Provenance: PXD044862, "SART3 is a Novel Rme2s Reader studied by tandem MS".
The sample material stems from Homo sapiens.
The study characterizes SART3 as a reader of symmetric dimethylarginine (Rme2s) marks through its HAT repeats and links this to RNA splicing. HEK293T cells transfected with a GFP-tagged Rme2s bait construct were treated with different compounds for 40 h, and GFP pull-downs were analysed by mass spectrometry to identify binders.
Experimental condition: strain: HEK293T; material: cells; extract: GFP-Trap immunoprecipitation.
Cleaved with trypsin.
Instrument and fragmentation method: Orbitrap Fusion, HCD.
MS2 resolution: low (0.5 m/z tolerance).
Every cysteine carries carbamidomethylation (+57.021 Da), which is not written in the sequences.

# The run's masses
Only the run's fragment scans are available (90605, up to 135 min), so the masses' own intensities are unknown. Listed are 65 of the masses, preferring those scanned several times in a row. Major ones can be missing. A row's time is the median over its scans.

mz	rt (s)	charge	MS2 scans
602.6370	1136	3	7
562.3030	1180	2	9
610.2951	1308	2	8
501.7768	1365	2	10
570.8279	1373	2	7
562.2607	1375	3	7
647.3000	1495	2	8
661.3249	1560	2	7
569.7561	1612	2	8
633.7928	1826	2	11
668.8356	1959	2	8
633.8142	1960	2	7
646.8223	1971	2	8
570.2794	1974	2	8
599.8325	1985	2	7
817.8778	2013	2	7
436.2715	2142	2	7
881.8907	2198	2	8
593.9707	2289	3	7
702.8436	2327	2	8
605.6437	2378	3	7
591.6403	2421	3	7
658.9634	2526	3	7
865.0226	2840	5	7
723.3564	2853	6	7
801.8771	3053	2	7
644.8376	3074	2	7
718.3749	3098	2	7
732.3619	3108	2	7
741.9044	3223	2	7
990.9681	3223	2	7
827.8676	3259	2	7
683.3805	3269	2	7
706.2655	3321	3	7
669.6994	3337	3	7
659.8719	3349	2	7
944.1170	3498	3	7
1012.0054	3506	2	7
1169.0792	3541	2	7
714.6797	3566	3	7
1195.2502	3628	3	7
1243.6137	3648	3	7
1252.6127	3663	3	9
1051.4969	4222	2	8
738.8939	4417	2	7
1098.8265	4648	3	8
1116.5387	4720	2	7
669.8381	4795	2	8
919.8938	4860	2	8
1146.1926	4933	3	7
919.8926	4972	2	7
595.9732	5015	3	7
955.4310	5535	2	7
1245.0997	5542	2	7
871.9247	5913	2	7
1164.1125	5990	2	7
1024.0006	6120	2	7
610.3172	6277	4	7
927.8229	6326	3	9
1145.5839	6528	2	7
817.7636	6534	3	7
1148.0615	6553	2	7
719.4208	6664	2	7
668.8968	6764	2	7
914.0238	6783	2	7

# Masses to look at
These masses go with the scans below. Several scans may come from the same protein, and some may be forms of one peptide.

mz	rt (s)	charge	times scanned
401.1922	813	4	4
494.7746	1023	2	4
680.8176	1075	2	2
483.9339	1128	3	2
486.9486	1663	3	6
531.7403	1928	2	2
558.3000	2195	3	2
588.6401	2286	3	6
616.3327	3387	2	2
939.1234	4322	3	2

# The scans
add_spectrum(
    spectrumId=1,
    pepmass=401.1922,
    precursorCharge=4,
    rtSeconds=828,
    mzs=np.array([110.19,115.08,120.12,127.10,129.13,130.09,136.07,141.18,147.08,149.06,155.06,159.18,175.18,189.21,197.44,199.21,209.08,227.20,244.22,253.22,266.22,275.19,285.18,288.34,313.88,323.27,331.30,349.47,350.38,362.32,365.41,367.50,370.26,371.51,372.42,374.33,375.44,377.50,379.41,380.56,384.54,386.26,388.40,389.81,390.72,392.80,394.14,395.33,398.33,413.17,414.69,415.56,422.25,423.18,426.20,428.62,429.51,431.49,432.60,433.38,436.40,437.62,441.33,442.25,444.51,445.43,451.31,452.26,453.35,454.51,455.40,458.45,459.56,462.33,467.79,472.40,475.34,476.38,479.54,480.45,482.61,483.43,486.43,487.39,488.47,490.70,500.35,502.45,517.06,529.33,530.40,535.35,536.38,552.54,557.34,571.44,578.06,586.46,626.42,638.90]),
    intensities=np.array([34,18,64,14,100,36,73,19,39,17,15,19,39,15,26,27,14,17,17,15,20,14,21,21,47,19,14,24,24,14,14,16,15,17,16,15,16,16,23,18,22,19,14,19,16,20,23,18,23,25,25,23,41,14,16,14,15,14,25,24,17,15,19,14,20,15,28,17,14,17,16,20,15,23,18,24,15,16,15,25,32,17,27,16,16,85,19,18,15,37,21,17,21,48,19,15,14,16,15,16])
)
Fragment matches: 120.12 [immonium F], 136.07 [immonium Y], 175.18 [y(1)], 288.34 [y(2)], 350.38 [b(3)], 422.25 [b(8)^2+], 482.61 [y(9)^2+], 488.47 [y(4)], 552.54 [b(5)]
Shortlist:
- YDADSSGFISAAELR (highly likely, 90%)
Protein: Secretagogin (SCGN, O76038)

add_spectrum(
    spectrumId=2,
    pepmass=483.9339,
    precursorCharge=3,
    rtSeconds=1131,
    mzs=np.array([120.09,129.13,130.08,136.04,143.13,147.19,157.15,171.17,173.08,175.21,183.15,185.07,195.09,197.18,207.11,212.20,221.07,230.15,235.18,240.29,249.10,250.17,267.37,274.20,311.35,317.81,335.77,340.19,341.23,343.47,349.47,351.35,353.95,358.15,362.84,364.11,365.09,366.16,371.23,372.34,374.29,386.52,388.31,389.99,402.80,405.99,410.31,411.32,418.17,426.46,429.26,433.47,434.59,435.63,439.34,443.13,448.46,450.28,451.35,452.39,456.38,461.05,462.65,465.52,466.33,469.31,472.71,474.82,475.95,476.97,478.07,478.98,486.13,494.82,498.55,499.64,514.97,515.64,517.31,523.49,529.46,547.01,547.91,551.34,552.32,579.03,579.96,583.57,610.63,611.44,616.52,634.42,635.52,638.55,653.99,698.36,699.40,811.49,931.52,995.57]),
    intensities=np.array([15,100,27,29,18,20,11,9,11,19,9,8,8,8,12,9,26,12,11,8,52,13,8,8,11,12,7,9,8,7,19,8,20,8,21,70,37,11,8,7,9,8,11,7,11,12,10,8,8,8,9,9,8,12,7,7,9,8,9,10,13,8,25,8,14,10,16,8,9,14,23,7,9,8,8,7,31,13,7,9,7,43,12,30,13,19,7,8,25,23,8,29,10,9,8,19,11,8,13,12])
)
Fragment matches: 136.04 [immonium Y], 157.15 [y(1)-H2O], 175.21 [y(1)], 212.20 [b(2)-H2O], 230.15 [b(2)], 274.20 [y(2)], 358.15 [b(3)], 371.23 [y(3)-NH3], 388.31 [y(3)], 478.07 [prec-H2O^3+], 498.55 [y(8)^2+], 547.01 [y(9)^2+], 551.34 [y(4)], 638.55 [b(11)^2+], 698.36 [y(5)], 699.40 [y(5) M+1], 811.49 [y(6)], 995.57 [y(8)]
Shortlist:
- TKKPPSLM[Oxidation]YNVR (almost certain, 99%)
Protein: Nitric oxide-associated protein 1 (NOA1, Q8NC60)

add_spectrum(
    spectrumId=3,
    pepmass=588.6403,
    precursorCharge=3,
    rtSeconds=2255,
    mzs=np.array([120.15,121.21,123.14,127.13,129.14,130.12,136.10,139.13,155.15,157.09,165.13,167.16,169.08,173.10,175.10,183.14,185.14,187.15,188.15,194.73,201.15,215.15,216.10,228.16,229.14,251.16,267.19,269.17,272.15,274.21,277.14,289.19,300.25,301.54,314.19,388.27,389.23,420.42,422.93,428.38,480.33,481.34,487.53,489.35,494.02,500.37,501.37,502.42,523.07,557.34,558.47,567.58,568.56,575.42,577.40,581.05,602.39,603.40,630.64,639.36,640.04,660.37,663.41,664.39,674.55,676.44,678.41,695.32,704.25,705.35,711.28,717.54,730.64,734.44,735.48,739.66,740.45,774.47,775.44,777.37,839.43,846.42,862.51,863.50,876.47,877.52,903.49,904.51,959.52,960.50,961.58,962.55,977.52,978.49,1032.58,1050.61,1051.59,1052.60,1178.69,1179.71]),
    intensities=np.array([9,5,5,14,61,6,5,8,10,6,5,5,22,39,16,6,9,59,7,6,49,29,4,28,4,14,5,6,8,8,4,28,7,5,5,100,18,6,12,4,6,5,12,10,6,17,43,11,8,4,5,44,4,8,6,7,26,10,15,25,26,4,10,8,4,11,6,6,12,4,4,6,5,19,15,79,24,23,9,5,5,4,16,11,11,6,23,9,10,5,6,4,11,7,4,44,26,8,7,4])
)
Fragment matches: 136.10 [immonium Y], 167.16 [b(2)-H2O], 175.10 [y(1)], 185.14 [b(2)], 228.16 [a(3) or y(2)-H2O], 489.35 [y(4)], 494.02 [y(9)^2+], 602.39 [y(5)], 603.40 [y(5) M+1], 663.41 [b(6)], 695.32 [b(13)^2+], 777.37 [b(7)], 846.42 [y(15)^2+]
Shortlist:
- ALADYENANKALDKAR via the M+1 peak (about even, 45%)
Protein: Sorting nexin-32 (SNX32, Q86XE0), if the peptide is right

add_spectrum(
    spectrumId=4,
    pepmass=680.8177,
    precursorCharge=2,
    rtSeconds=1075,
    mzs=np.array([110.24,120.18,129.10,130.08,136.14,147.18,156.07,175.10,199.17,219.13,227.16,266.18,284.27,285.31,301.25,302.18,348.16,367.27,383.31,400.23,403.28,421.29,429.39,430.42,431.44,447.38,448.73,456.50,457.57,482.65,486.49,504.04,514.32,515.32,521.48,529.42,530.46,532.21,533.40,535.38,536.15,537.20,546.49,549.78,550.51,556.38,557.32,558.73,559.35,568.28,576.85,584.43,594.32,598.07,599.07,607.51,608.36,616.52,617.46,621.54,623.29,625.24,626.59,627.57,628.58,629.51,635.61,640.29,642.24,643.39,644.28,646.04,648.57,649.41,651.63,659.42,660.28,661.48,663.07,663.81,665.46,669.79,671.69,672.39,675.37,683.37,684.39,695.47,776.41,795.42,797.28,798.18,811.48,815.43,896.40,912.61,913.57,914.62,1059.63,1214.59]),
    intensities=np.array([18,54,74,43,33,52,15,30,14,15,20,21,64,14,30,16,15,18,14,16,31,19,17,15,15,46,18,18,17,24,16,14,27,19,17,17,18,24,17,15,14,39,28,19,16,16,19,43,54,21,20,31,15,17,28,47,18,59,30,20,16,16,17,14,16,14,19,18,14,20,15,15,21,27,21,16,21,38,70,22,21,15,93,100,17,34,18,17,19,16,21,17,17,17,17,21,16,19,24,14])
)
Fragment matches: 110.24 [immonium H], 120.18 [immonium F], 129.10 [y(1)-H2O], 147.18 [y(1)], 266.18 [y(2)-H2O], 284.27 [y(2)], 383.31 [b(3)-H2O], 514.32 [b(4)], 568.28 [y(4)-NH3], 616.52 [y(9)^2+], 671.69 [prec-H2O^2+], 776.41 [b(6)], 1214.59 [b(9)]
Shortlist:
- ERDLDFDWHK (more likely than not, 75%)
- EDRLDFDWHK (less likely, 15%)
Protein: Dystonin (DST, Q03001), if the peptide is right

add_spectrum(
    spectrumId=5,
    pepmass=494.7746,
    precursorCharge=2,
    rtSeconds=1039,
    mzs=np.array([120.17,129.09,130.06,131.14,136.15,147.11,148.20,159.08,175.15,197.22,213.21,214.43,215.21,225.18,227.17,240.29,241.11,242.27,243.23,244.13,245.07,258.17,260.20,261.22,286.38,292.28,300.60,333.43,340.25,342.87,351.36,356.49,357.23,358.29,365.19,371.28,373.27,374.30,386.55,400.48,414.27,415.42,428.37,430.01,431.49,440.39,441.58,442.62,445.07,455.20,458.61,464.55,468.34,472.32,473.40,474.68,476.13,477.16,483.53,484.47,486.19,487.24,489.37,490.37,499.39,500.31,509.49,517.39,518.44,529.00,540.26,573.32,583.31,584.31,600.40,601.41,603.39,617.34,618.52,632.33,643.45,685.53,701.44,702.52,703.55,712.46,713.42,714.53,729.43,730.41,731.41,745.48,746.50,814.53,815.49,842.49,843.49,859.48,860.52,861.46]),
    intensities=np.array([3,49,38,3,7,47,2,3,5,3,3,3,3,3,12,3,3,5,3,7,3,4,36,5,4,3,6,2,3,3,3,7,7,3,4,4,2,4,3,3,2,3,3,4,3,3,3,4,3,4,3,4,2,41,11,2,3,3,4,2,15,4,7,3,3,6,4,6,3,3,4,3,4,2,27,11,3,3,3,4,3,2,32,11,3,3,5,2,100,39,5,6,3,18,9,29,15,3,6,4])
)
Fragment matches: 129.09 [y(1)-H2O], 147.11 [y(1)], 227.17 [b(2)-NH3], 242.27 [y(2)-H2O], 244.13 [b(2)], 260.20 [y(2)], 340.25 [b(3)-NH3], 357.23 [b(3)], 371.28 [y(3)-H2O], 472.32 [b(4)], 473.40 [b(4) M+1], 500.31 [y(4)-NH3], 517.39 [y(4)], 518.44 [y(4) M+1], 583.31 [b(5)-NH3], 600.40 [b(5)], 601.41 [b(5) M+1], 632.33 [y(5)], 729.43 [b(6)], 730.41 [b(6) M+1], 745.48 [y(6)], 746.50 [y(6) M+1], 814.53 [a(7)], 842.49 [b(7)], 843.49 [b(7) M+1]
Shortlist:
- SRLDQELK (more likely than not, 80%)

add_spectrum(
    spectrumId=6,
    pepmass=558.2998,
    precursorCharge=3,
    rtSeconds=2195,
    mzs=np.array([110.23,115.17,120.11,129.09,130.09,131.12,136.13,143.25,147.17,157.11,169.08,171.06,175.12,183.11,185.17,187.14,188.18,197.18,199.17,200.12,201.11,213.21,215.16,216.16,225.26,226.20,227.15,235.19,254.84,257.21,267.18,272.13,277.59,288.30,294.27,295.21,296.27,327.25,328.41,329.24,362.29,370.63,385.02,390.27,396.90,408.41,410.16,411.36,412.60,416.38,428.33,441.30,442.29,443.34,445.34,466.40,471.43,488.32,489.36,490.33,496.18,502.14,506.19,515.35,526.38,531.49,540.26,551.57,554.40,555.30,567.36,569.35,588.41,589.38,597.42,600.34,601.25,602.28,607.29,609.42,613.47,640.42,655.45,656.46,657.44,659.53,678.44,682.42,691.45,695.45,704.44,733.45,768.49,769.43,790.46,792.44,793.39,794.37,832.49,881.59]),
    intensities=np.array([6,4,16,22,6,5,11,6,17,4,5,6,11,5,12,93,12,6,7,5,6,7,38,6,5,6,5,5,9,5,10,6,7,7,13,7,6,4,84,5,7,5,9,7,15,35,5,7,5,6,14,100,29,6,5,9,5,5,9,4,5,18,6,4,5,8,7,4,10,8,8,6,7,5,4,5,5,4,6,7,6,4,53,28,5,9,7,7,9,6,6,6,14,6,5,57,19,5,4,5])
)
Fragment matches: 136.13 [immonium Y], 175.12 [y(1)], 254.84 [b(6)^2+], 328.41 [b(7)^2+], 385.02 [b(8)^2+], 396.90 [y(7)^2+], 411.36 [b(5)], 441.30 [b(9)^2+], 466.40 [y(4)], 567.36 [y(5)], 655.45 [b(7)], 656.46 [b(7) M+1], 695.45 [y(6)], 768.49 [b(8)], 769.43 [b(8) M+1], 792.44 [y(7)], 793.39 [y(7) M+1], 881.59 [b(9)]
Shortlist:
- KAPGGPM[Oxidation]LLPQTYGAR (almost certain, 98%)
Protein: Spliceosome associated factor 3, U4/U6 recycling protein (SART3, Q15020)

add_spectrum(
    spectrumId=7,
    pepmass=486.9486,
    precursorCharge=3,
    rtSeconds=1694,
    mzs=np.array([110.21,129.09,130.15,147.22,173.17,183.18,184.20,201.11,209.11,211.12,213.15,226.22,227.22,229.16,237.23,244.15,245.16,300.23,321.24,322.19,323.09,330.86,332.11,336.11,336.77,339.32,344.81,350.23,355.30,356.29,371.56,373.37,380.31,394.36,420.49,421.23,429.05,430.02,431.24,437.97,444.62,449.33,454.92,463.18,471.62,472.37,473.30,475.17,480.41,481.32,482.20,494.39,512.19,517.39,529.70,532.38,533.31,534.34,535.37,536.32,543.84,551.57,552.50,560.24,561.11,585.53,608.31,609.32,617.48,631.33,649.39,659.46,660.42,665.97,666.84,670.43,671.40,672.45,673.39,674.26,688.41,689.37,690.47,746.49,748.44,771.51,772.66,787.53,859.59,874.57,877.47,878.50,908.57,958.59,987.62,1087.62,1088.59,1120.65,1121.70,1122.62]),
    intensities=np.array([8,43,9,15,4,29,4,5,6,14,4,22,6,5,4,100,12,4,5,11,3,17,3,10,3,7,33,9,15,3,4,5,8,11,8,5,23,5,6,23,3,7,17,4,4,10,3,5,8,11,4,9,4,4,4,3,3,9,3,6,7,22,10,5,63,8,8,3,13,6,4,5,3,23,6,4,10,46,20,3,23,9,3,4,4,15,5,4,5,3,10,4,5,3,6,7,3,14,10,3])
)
Fragment matches: 110.21 [immonium H], 129.09 [y(1)-H2O], 147.22 [y(1)], 226.22 [b(2)], 244.15 [y(2)], 321.24 [b(3)-H2O], 322.19 [b(3)-NH3], 336.77 [y(6)^2+], 339.32 [b(3)], 344.81 [b(6)^2+], 355.30 [y(3)-H2O], 373.37 [y(3)], 394.36 [b(7)^2+], 437.97 [b(8)^2+], 454.92 [y(8)^2+], 472.37 [y(4)], 473.30 [y(4) M+1], 481.32 [prec-H2O^3+], 494.39 [b(9)^2+], 534.34 [b(5)-NH3], 535.37 [b(5)-NH3 M+1], 543.84 [b(10)^2+], 561.11 [y(10)^2+], 585.53 [y(5)], 617.48 [y(11)^2+], 665.97 [y(12)^2+], 670.43 [b(6)-H2O], 671.40 [b(6)-NH3], 672.45 [y(6)], 673.39 [y(6) M+1], 688.41 [b(6)], 689.37 [b(6) M+1], 771.51 [y(7)], 772.66 [y(7) M+1], 787.53 [b(7)], 874.57 [b(8)], 908.57 [y(8)], 987.62 [b(9)], 1120.65 [y(10)], 1121.70 [y(10) M+1]
Shortlist:
- KPLPDHVSIVEPK (almost certain, 99%)
Protein: Small ribosomal subunit protein uS3 (RPS3, P23396)

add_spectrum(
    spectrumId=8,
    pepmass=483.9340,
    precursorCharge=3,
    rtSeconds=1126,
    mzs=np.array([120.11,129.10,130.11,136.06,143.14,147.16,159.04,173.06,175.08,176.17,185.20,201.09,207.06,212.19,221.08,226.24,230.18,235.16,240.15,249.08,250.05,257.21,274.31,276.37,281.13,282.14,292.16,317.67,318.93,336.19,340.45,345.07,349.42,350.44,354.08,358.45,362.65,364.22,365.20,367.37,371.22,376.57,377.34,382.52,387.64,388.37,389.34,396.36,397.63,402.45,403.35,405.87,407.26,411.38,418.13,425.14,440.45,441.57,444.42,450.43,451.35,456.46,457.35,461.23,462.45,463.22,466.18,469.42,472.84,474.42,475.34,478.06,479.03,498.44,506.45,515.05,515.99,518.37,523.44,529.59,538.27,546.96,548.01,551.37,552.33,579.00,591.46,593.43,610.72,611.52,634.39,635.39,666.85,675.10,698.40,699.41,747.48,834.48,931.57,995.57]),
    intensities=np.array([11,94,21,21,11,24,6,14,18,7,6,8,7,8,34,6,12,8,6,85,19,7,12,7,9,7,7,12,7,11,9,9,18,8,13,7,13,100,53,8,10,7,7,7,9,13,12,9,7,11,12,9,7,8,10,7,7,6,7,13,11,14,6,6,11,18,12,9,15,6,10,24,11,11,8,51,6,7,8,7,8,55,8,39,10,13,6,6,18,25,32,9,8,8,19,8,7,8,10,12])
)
The same precursor as scan 2 and at about the same time. Recurring here: scan 2's y(1), y(2), y(3), y(4), y(5), y(8), y(8)^2+ and y(9)^2+.
Fragment matches: 136.06 [immonium Y], 175.08 [y(1)], 212.19 [b(2)-H2O], 230.18 [b(2)], 257.21 [y(2)-NH3], 274.31 [y(2)], 358.45 [b(3)], 371.22 [y(3)-NH3], 388.37 [y(3)], 478.06 [prec-H2O^3+], 498.44 [y(8)^2+], 546.96 [y(9)^2+], 551.37 [y(4)], 675.10 [y(11)^2+], 698.40 [y(5)], 699.41 [y(5) M+1], 995.57 [y(8)]
Shortlist:
- TKKPPSLM[Oxidation]YNVR (almost certain, 99%)
Protein: Nitric oxide-associated protein 1 (NOA1, Q8NC60)

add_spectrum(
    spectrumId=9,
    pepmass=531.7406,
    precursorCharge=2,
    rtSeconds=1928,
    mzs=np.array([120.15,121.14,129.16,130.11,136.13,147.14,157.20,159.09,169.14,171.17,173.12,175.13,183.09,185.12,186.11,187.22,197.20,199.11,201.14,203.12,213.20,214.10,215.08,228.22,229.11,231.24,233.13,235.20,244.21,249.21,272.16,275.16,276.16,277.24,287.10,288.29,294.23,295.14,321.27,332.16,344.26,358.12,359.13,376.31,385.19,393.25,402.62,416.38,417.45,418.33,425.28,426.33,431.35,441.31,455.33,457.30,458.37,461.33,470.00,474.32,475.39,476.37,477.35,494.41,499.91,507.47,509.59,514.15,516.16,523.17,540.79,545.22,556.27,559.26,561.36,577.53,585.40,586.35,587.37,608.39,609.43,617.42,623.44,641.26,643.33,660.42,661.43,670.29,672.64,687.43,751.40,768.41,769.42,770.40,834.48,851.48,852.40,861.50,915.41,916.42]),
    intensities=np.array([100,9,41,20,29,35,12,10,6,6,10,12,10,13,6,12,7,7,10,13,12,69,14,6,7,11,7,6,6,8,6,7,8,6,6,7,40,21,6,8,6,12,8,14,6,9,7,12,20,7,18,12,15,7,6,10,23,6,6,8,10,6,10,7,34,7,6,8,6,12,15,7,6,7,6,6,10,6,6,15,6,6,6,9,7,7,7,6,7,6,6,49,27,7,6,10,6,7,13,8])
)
Fragment matches: 129.16 [y(1)-H2O], 147.14 [y(1)], 276.16 [y(2)-H2O], 294.23 [y(2)], 295.14 [b(2)], 393.25 [y(3)], 458.37 [y(7)^2+], 477.35 [y(4)-NH3], 494.41 [y(4)], 608.39 [y(5)], 609.43 [y(5) M+1], 670.29 [b(5)], 768.41 [y(6)], 915.41 [y(7)], 916.42 [b(7)]
Shortlist:
- FM[Oxidation]CNTVFK (almost certain, 99%)
Protein: Phosphatidylinositol 4-phosphate 5-kinase type-1 alpha (PIP5K1A, Q99755) (or a close relative)

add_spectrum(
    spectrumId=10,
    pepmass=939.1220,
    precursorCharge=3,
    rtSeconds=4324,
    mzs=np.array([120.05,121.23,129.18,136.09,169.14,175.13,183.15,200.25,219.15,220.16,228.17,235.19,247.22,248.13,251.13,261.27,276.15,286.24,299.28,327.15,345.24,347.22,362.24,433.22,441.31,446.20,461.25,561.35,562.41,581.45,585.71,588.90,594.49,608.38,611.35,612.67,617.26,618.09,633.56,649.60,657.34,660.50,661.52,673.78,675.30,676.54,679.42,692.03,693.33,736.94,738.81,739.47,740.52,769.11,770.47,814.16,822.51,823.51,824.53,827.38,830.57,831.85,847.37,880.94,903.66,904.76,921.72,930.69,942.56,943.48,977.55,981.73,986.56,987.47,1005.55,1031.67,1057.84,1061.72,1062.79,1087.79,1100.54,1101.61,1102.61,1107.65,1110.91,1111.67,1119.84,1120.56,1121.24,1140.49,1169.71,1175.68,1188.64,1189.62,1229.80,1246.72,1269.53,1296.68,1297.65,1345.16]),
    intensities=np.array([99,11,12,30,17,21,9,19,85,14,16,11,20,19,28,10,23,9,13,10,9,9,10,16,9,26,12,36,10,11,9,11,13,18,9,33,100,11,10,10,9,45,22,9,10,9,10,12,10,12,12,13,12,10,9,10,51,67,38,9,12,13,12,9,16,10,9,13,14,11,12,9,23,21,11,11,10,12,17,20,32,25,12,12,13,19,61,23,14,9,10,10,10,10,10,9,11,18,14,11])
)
Fragment matches: 120.05 [immonium F], 136.09 [immonium Y], 175.13 [y(1)], 219.15 [b(2)], 345.24 [y(3)], 347.22 [b(3)], 446.20 [y(4)], 561.35 [y(5)], 562.41 [y(5) M+1], 660.50 [y(6)], 661.52 [y(6) M+1], 823.51 [y(7)], 824.53 [y(7) M+1], 847.37 [y(15)^2+], 986.56 [y(8)], 1101.61 [y(9)], 1102.61 [y(9) M+1], 1297.65 [y(11)]
Shortlist:
- SMKFVDGLMIHSGDPVN[Deamidated]YYVDTAVR (about even, 55%)
- SMKFVDGLMIHSGDPVNYYVDTAVR via the M+1 peak (less likely, 20%)
Protein: Small ribosomal subunit protein uS3 (RPS3, P23396), if the peptide is right

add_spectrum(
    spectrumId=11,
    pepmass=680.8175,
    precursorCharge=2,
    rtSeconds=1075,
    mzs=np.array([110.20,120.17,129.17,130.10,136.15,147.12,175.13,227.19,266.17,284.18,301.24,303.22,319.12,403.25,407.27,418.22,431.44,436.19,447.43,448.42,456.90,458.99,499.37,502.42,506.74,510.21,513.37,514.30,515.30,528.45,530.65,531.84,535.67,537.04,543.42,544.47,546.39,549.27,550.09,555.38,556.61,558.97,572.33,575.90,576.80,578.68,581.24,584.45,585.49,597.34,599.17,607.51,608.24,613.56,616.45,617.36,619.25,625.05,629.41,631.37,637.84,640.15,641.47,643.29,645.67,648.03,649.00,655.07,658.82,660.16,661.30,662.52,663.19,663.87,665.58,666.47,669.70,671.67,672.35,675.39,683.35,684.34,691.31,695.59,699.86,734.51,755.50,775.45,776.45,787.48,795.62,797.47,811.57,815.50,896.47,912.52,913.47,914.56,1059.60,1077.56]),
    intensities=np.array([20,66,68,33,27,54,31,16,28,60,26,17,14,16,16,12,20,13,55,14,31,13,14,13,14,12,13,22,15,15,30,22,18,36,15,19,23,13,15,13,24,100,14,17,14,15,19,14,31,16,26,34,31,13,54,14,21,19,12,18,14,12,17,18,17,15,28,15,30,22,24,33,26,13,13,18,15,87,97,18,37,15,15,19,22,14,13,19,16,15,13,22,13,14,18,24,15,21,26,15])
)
Fragment matches: 110.20 [immonium H], 120.17 [immonium F], 129.17 [y(1)-H2O], 147.12 [y(1)], 266.17 [y(2)-H2O], 284.18 [y(2)], 514.30 [b(4)], 585.49 [y(4)], 616.45 [y(9)^2+], 629.41 [b(5)], 671.67 [prec-H2O^2+], 1077.56 [b(8)]
Shortlist:
- ERDLDFDWHK (more likely than not, 65%)
- EDRLDFDWHK (less likely, 15%)
Protein: Dystonin (DST, Q03001), if the peptide is right

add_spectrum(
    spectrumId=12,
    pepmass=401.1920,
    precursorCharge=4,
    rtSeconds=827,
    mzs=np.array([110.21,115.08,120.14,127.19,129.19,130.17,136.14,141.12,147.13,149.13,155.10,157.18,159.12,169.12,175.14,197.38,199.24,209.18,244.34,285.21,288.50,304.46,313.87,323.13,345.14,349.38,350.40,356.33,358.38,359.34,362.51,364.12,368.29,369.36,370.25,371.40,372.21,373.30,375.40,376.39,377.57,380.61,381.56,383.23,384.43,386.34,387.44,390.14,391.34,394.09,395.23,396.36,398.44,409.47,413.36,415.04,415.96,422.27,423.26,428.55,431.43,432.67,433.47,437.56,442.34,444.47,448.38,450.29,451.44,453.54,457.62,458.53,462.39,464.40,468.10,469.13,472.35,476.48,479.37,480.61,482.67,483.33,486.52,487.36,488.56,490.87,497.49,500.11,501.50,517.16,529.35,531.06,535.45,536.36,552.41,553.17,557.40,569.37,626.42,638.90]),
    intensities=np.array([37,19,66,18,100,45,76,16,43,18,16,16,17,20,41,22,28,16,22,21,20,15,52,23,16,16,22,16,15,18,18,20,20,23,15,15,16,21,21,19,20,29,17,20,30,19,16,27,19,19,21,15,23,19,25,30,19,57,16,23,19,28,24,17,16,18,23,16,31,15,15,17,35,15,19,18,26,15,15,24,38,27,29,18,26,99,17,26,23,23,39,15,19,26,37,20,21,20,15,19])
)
Same precursor as scan 1 and at about the same time. Recurring here: scan 1's b(8)^2+, y(1) and y(9)^2+.
Fragment matches: 120.14 [immonium F], 136.14 [immonium Y], 175.14 [y(1)], 422.27 [b(8)^2+], 482.67 [y(9)^2+], 569.37 [y(11)^2+]
Shortlist:
- YDADSSGFISAAELR (about even, 60%)
Protein: Secretagogin (SCGN, O76038), if the peptide is right

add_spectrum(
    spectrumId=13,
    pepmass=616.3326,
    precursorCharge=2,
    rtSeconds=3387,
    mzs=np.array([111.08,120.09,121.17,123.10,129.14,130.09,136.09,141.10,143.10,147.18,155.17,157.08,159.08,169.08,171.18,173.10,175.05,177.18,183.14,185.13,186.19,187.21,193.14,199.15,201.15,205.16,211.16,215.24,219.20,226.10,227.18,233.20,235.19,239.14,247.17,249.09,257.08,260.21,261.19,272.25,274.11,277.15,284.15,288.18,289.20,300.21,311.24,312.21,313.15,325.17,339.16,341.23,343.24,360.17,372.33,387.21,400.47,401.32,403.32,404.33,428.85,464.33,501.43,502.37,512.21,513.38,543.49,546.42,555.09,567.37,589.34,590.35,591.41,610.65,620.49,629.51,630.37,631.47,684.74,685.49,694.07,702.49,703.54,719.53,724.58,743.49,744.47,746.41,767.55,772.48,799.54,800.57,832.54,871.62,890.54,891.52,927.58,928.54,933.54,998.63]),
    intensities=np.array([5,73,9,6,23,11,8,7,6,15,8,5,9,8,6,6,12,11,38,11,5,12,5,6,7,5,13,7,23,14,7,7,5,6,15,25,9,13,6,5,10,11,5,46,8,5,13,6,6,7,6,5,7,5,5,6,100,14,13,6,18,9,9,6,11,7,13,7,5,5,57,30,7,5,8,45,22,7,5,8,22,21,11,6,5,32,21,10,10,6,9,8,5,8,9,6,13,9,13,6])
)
Fragment matches: 129.14 [y(1)-H2O], 147.18 [y(1)], 277.15 [a(3)], 400.47 [y(3)], 401.32 [y(3) M+1], 428.85 [y(7)^2+], 464.33 [y(8)^2+], 719.53 [b(7)], 832.54 [b(8)], 927.58 [y(8)], 928.54 [y(8) M+1]
Shortlist:
- CSGASQKLPRK (more likely than not, 65%)
Protein: Interferon-stimulated 20 kDa exonuclease-like 2 (ISG20L2, Q9H9L3), if the peptide is right

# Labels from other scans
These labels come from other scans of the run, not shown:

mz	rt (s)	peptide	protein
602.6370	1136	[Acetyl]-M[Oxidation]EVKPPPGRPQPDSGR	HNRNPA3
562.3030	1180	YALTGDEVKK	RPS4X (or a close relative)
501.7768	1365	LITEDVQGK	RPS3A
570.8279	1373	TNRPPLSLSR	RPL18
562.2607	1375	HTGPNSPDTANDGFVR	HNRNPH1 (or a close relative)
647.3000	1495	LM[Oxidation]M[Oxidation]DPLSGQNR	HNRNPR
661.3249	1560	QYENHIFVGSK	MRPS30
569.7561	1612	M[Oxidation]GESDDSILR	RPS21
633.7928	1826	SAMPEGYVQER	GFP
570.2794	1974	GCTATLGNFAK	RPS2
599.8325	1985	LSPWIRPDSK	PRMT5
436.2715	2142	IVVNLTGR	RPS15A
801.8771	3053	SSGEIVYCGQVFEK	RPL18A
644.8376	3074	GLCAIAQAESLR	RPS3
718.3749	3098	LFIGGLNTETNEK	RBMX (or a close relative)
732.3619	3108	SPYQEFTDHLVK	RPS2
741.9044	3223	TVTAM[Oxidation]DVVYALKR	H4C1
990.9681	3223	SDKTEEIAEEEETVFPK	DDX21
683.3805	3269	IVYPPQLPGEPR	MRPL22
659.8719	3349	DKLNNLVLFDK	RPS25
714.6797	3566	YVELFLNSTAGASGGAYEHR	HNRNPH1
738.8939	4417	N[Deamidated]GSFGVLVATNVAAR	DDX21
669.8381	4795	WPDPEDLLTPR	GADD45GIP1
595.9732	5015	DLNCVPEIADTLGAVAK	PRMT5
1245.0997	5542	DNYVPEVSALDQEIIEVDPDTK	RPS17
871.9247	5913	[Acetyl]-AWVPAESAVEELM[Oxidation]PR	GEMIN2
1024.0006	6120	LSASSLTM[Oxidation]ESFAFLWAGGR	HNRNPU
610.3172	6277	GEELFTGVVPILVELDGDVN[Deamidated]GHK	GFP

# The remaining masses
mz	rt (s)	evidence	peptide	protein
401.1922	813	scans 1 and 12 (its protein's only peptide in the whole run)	YDADSSGFISAAELR	SCGN (rests on one peptide)
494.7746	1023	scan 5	SRLDQELK (uncertain)	-
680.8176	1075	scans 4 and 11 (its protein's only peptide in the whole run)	ERDLDFDWHK (uncertain)	DST, if the peptide is right (rests on one peptide)
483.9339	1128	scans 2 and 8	TKKPPSLM[Oxidation]YNVR	NOA1
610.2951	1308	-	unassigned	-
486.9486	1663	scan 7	KPLPDHVSIVEPK	RPS3
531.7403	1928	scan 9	FM[Oxidation]CNTVFK	PIP5K1A (or a close relative)
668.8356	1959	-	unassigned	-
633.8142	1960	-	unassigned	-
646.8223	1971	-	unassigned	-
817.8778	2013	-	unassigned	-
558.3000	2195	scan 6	KAPGGPM[Oxidation]LLPQTYGAR	SART3
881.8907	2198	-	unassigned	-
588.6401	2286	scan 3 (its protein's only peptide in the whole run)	ALADYENANKALDKAR via the M+1 peak (only a guess)	SNX32, if the peptide is right (rests on one peptide)
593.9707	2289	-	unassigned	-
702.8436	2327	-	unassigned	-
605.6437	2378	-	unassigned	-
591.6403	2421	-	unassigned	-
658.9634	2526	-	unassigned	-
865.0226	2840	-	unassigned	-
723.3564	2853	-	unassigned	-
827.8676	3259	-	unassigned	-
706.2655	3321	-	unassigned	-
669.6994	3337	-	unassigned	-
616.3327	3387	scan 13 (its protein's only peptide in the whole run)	CSGASQKLPRK (uncertain)	ISG20L2, if the peptide is right (rests on one peptide)
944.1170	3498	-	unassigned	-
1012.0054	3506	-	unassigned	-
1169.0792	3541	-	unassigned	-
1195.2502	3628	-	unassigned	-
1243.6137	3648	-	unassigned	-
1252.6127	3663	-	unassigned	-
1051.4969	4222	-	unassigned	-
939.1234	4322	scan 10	SMKFVDGLMIHSGDPVN[Deamidated]YYVDTAVR (uncertain)	RPS3, if the peptide is right
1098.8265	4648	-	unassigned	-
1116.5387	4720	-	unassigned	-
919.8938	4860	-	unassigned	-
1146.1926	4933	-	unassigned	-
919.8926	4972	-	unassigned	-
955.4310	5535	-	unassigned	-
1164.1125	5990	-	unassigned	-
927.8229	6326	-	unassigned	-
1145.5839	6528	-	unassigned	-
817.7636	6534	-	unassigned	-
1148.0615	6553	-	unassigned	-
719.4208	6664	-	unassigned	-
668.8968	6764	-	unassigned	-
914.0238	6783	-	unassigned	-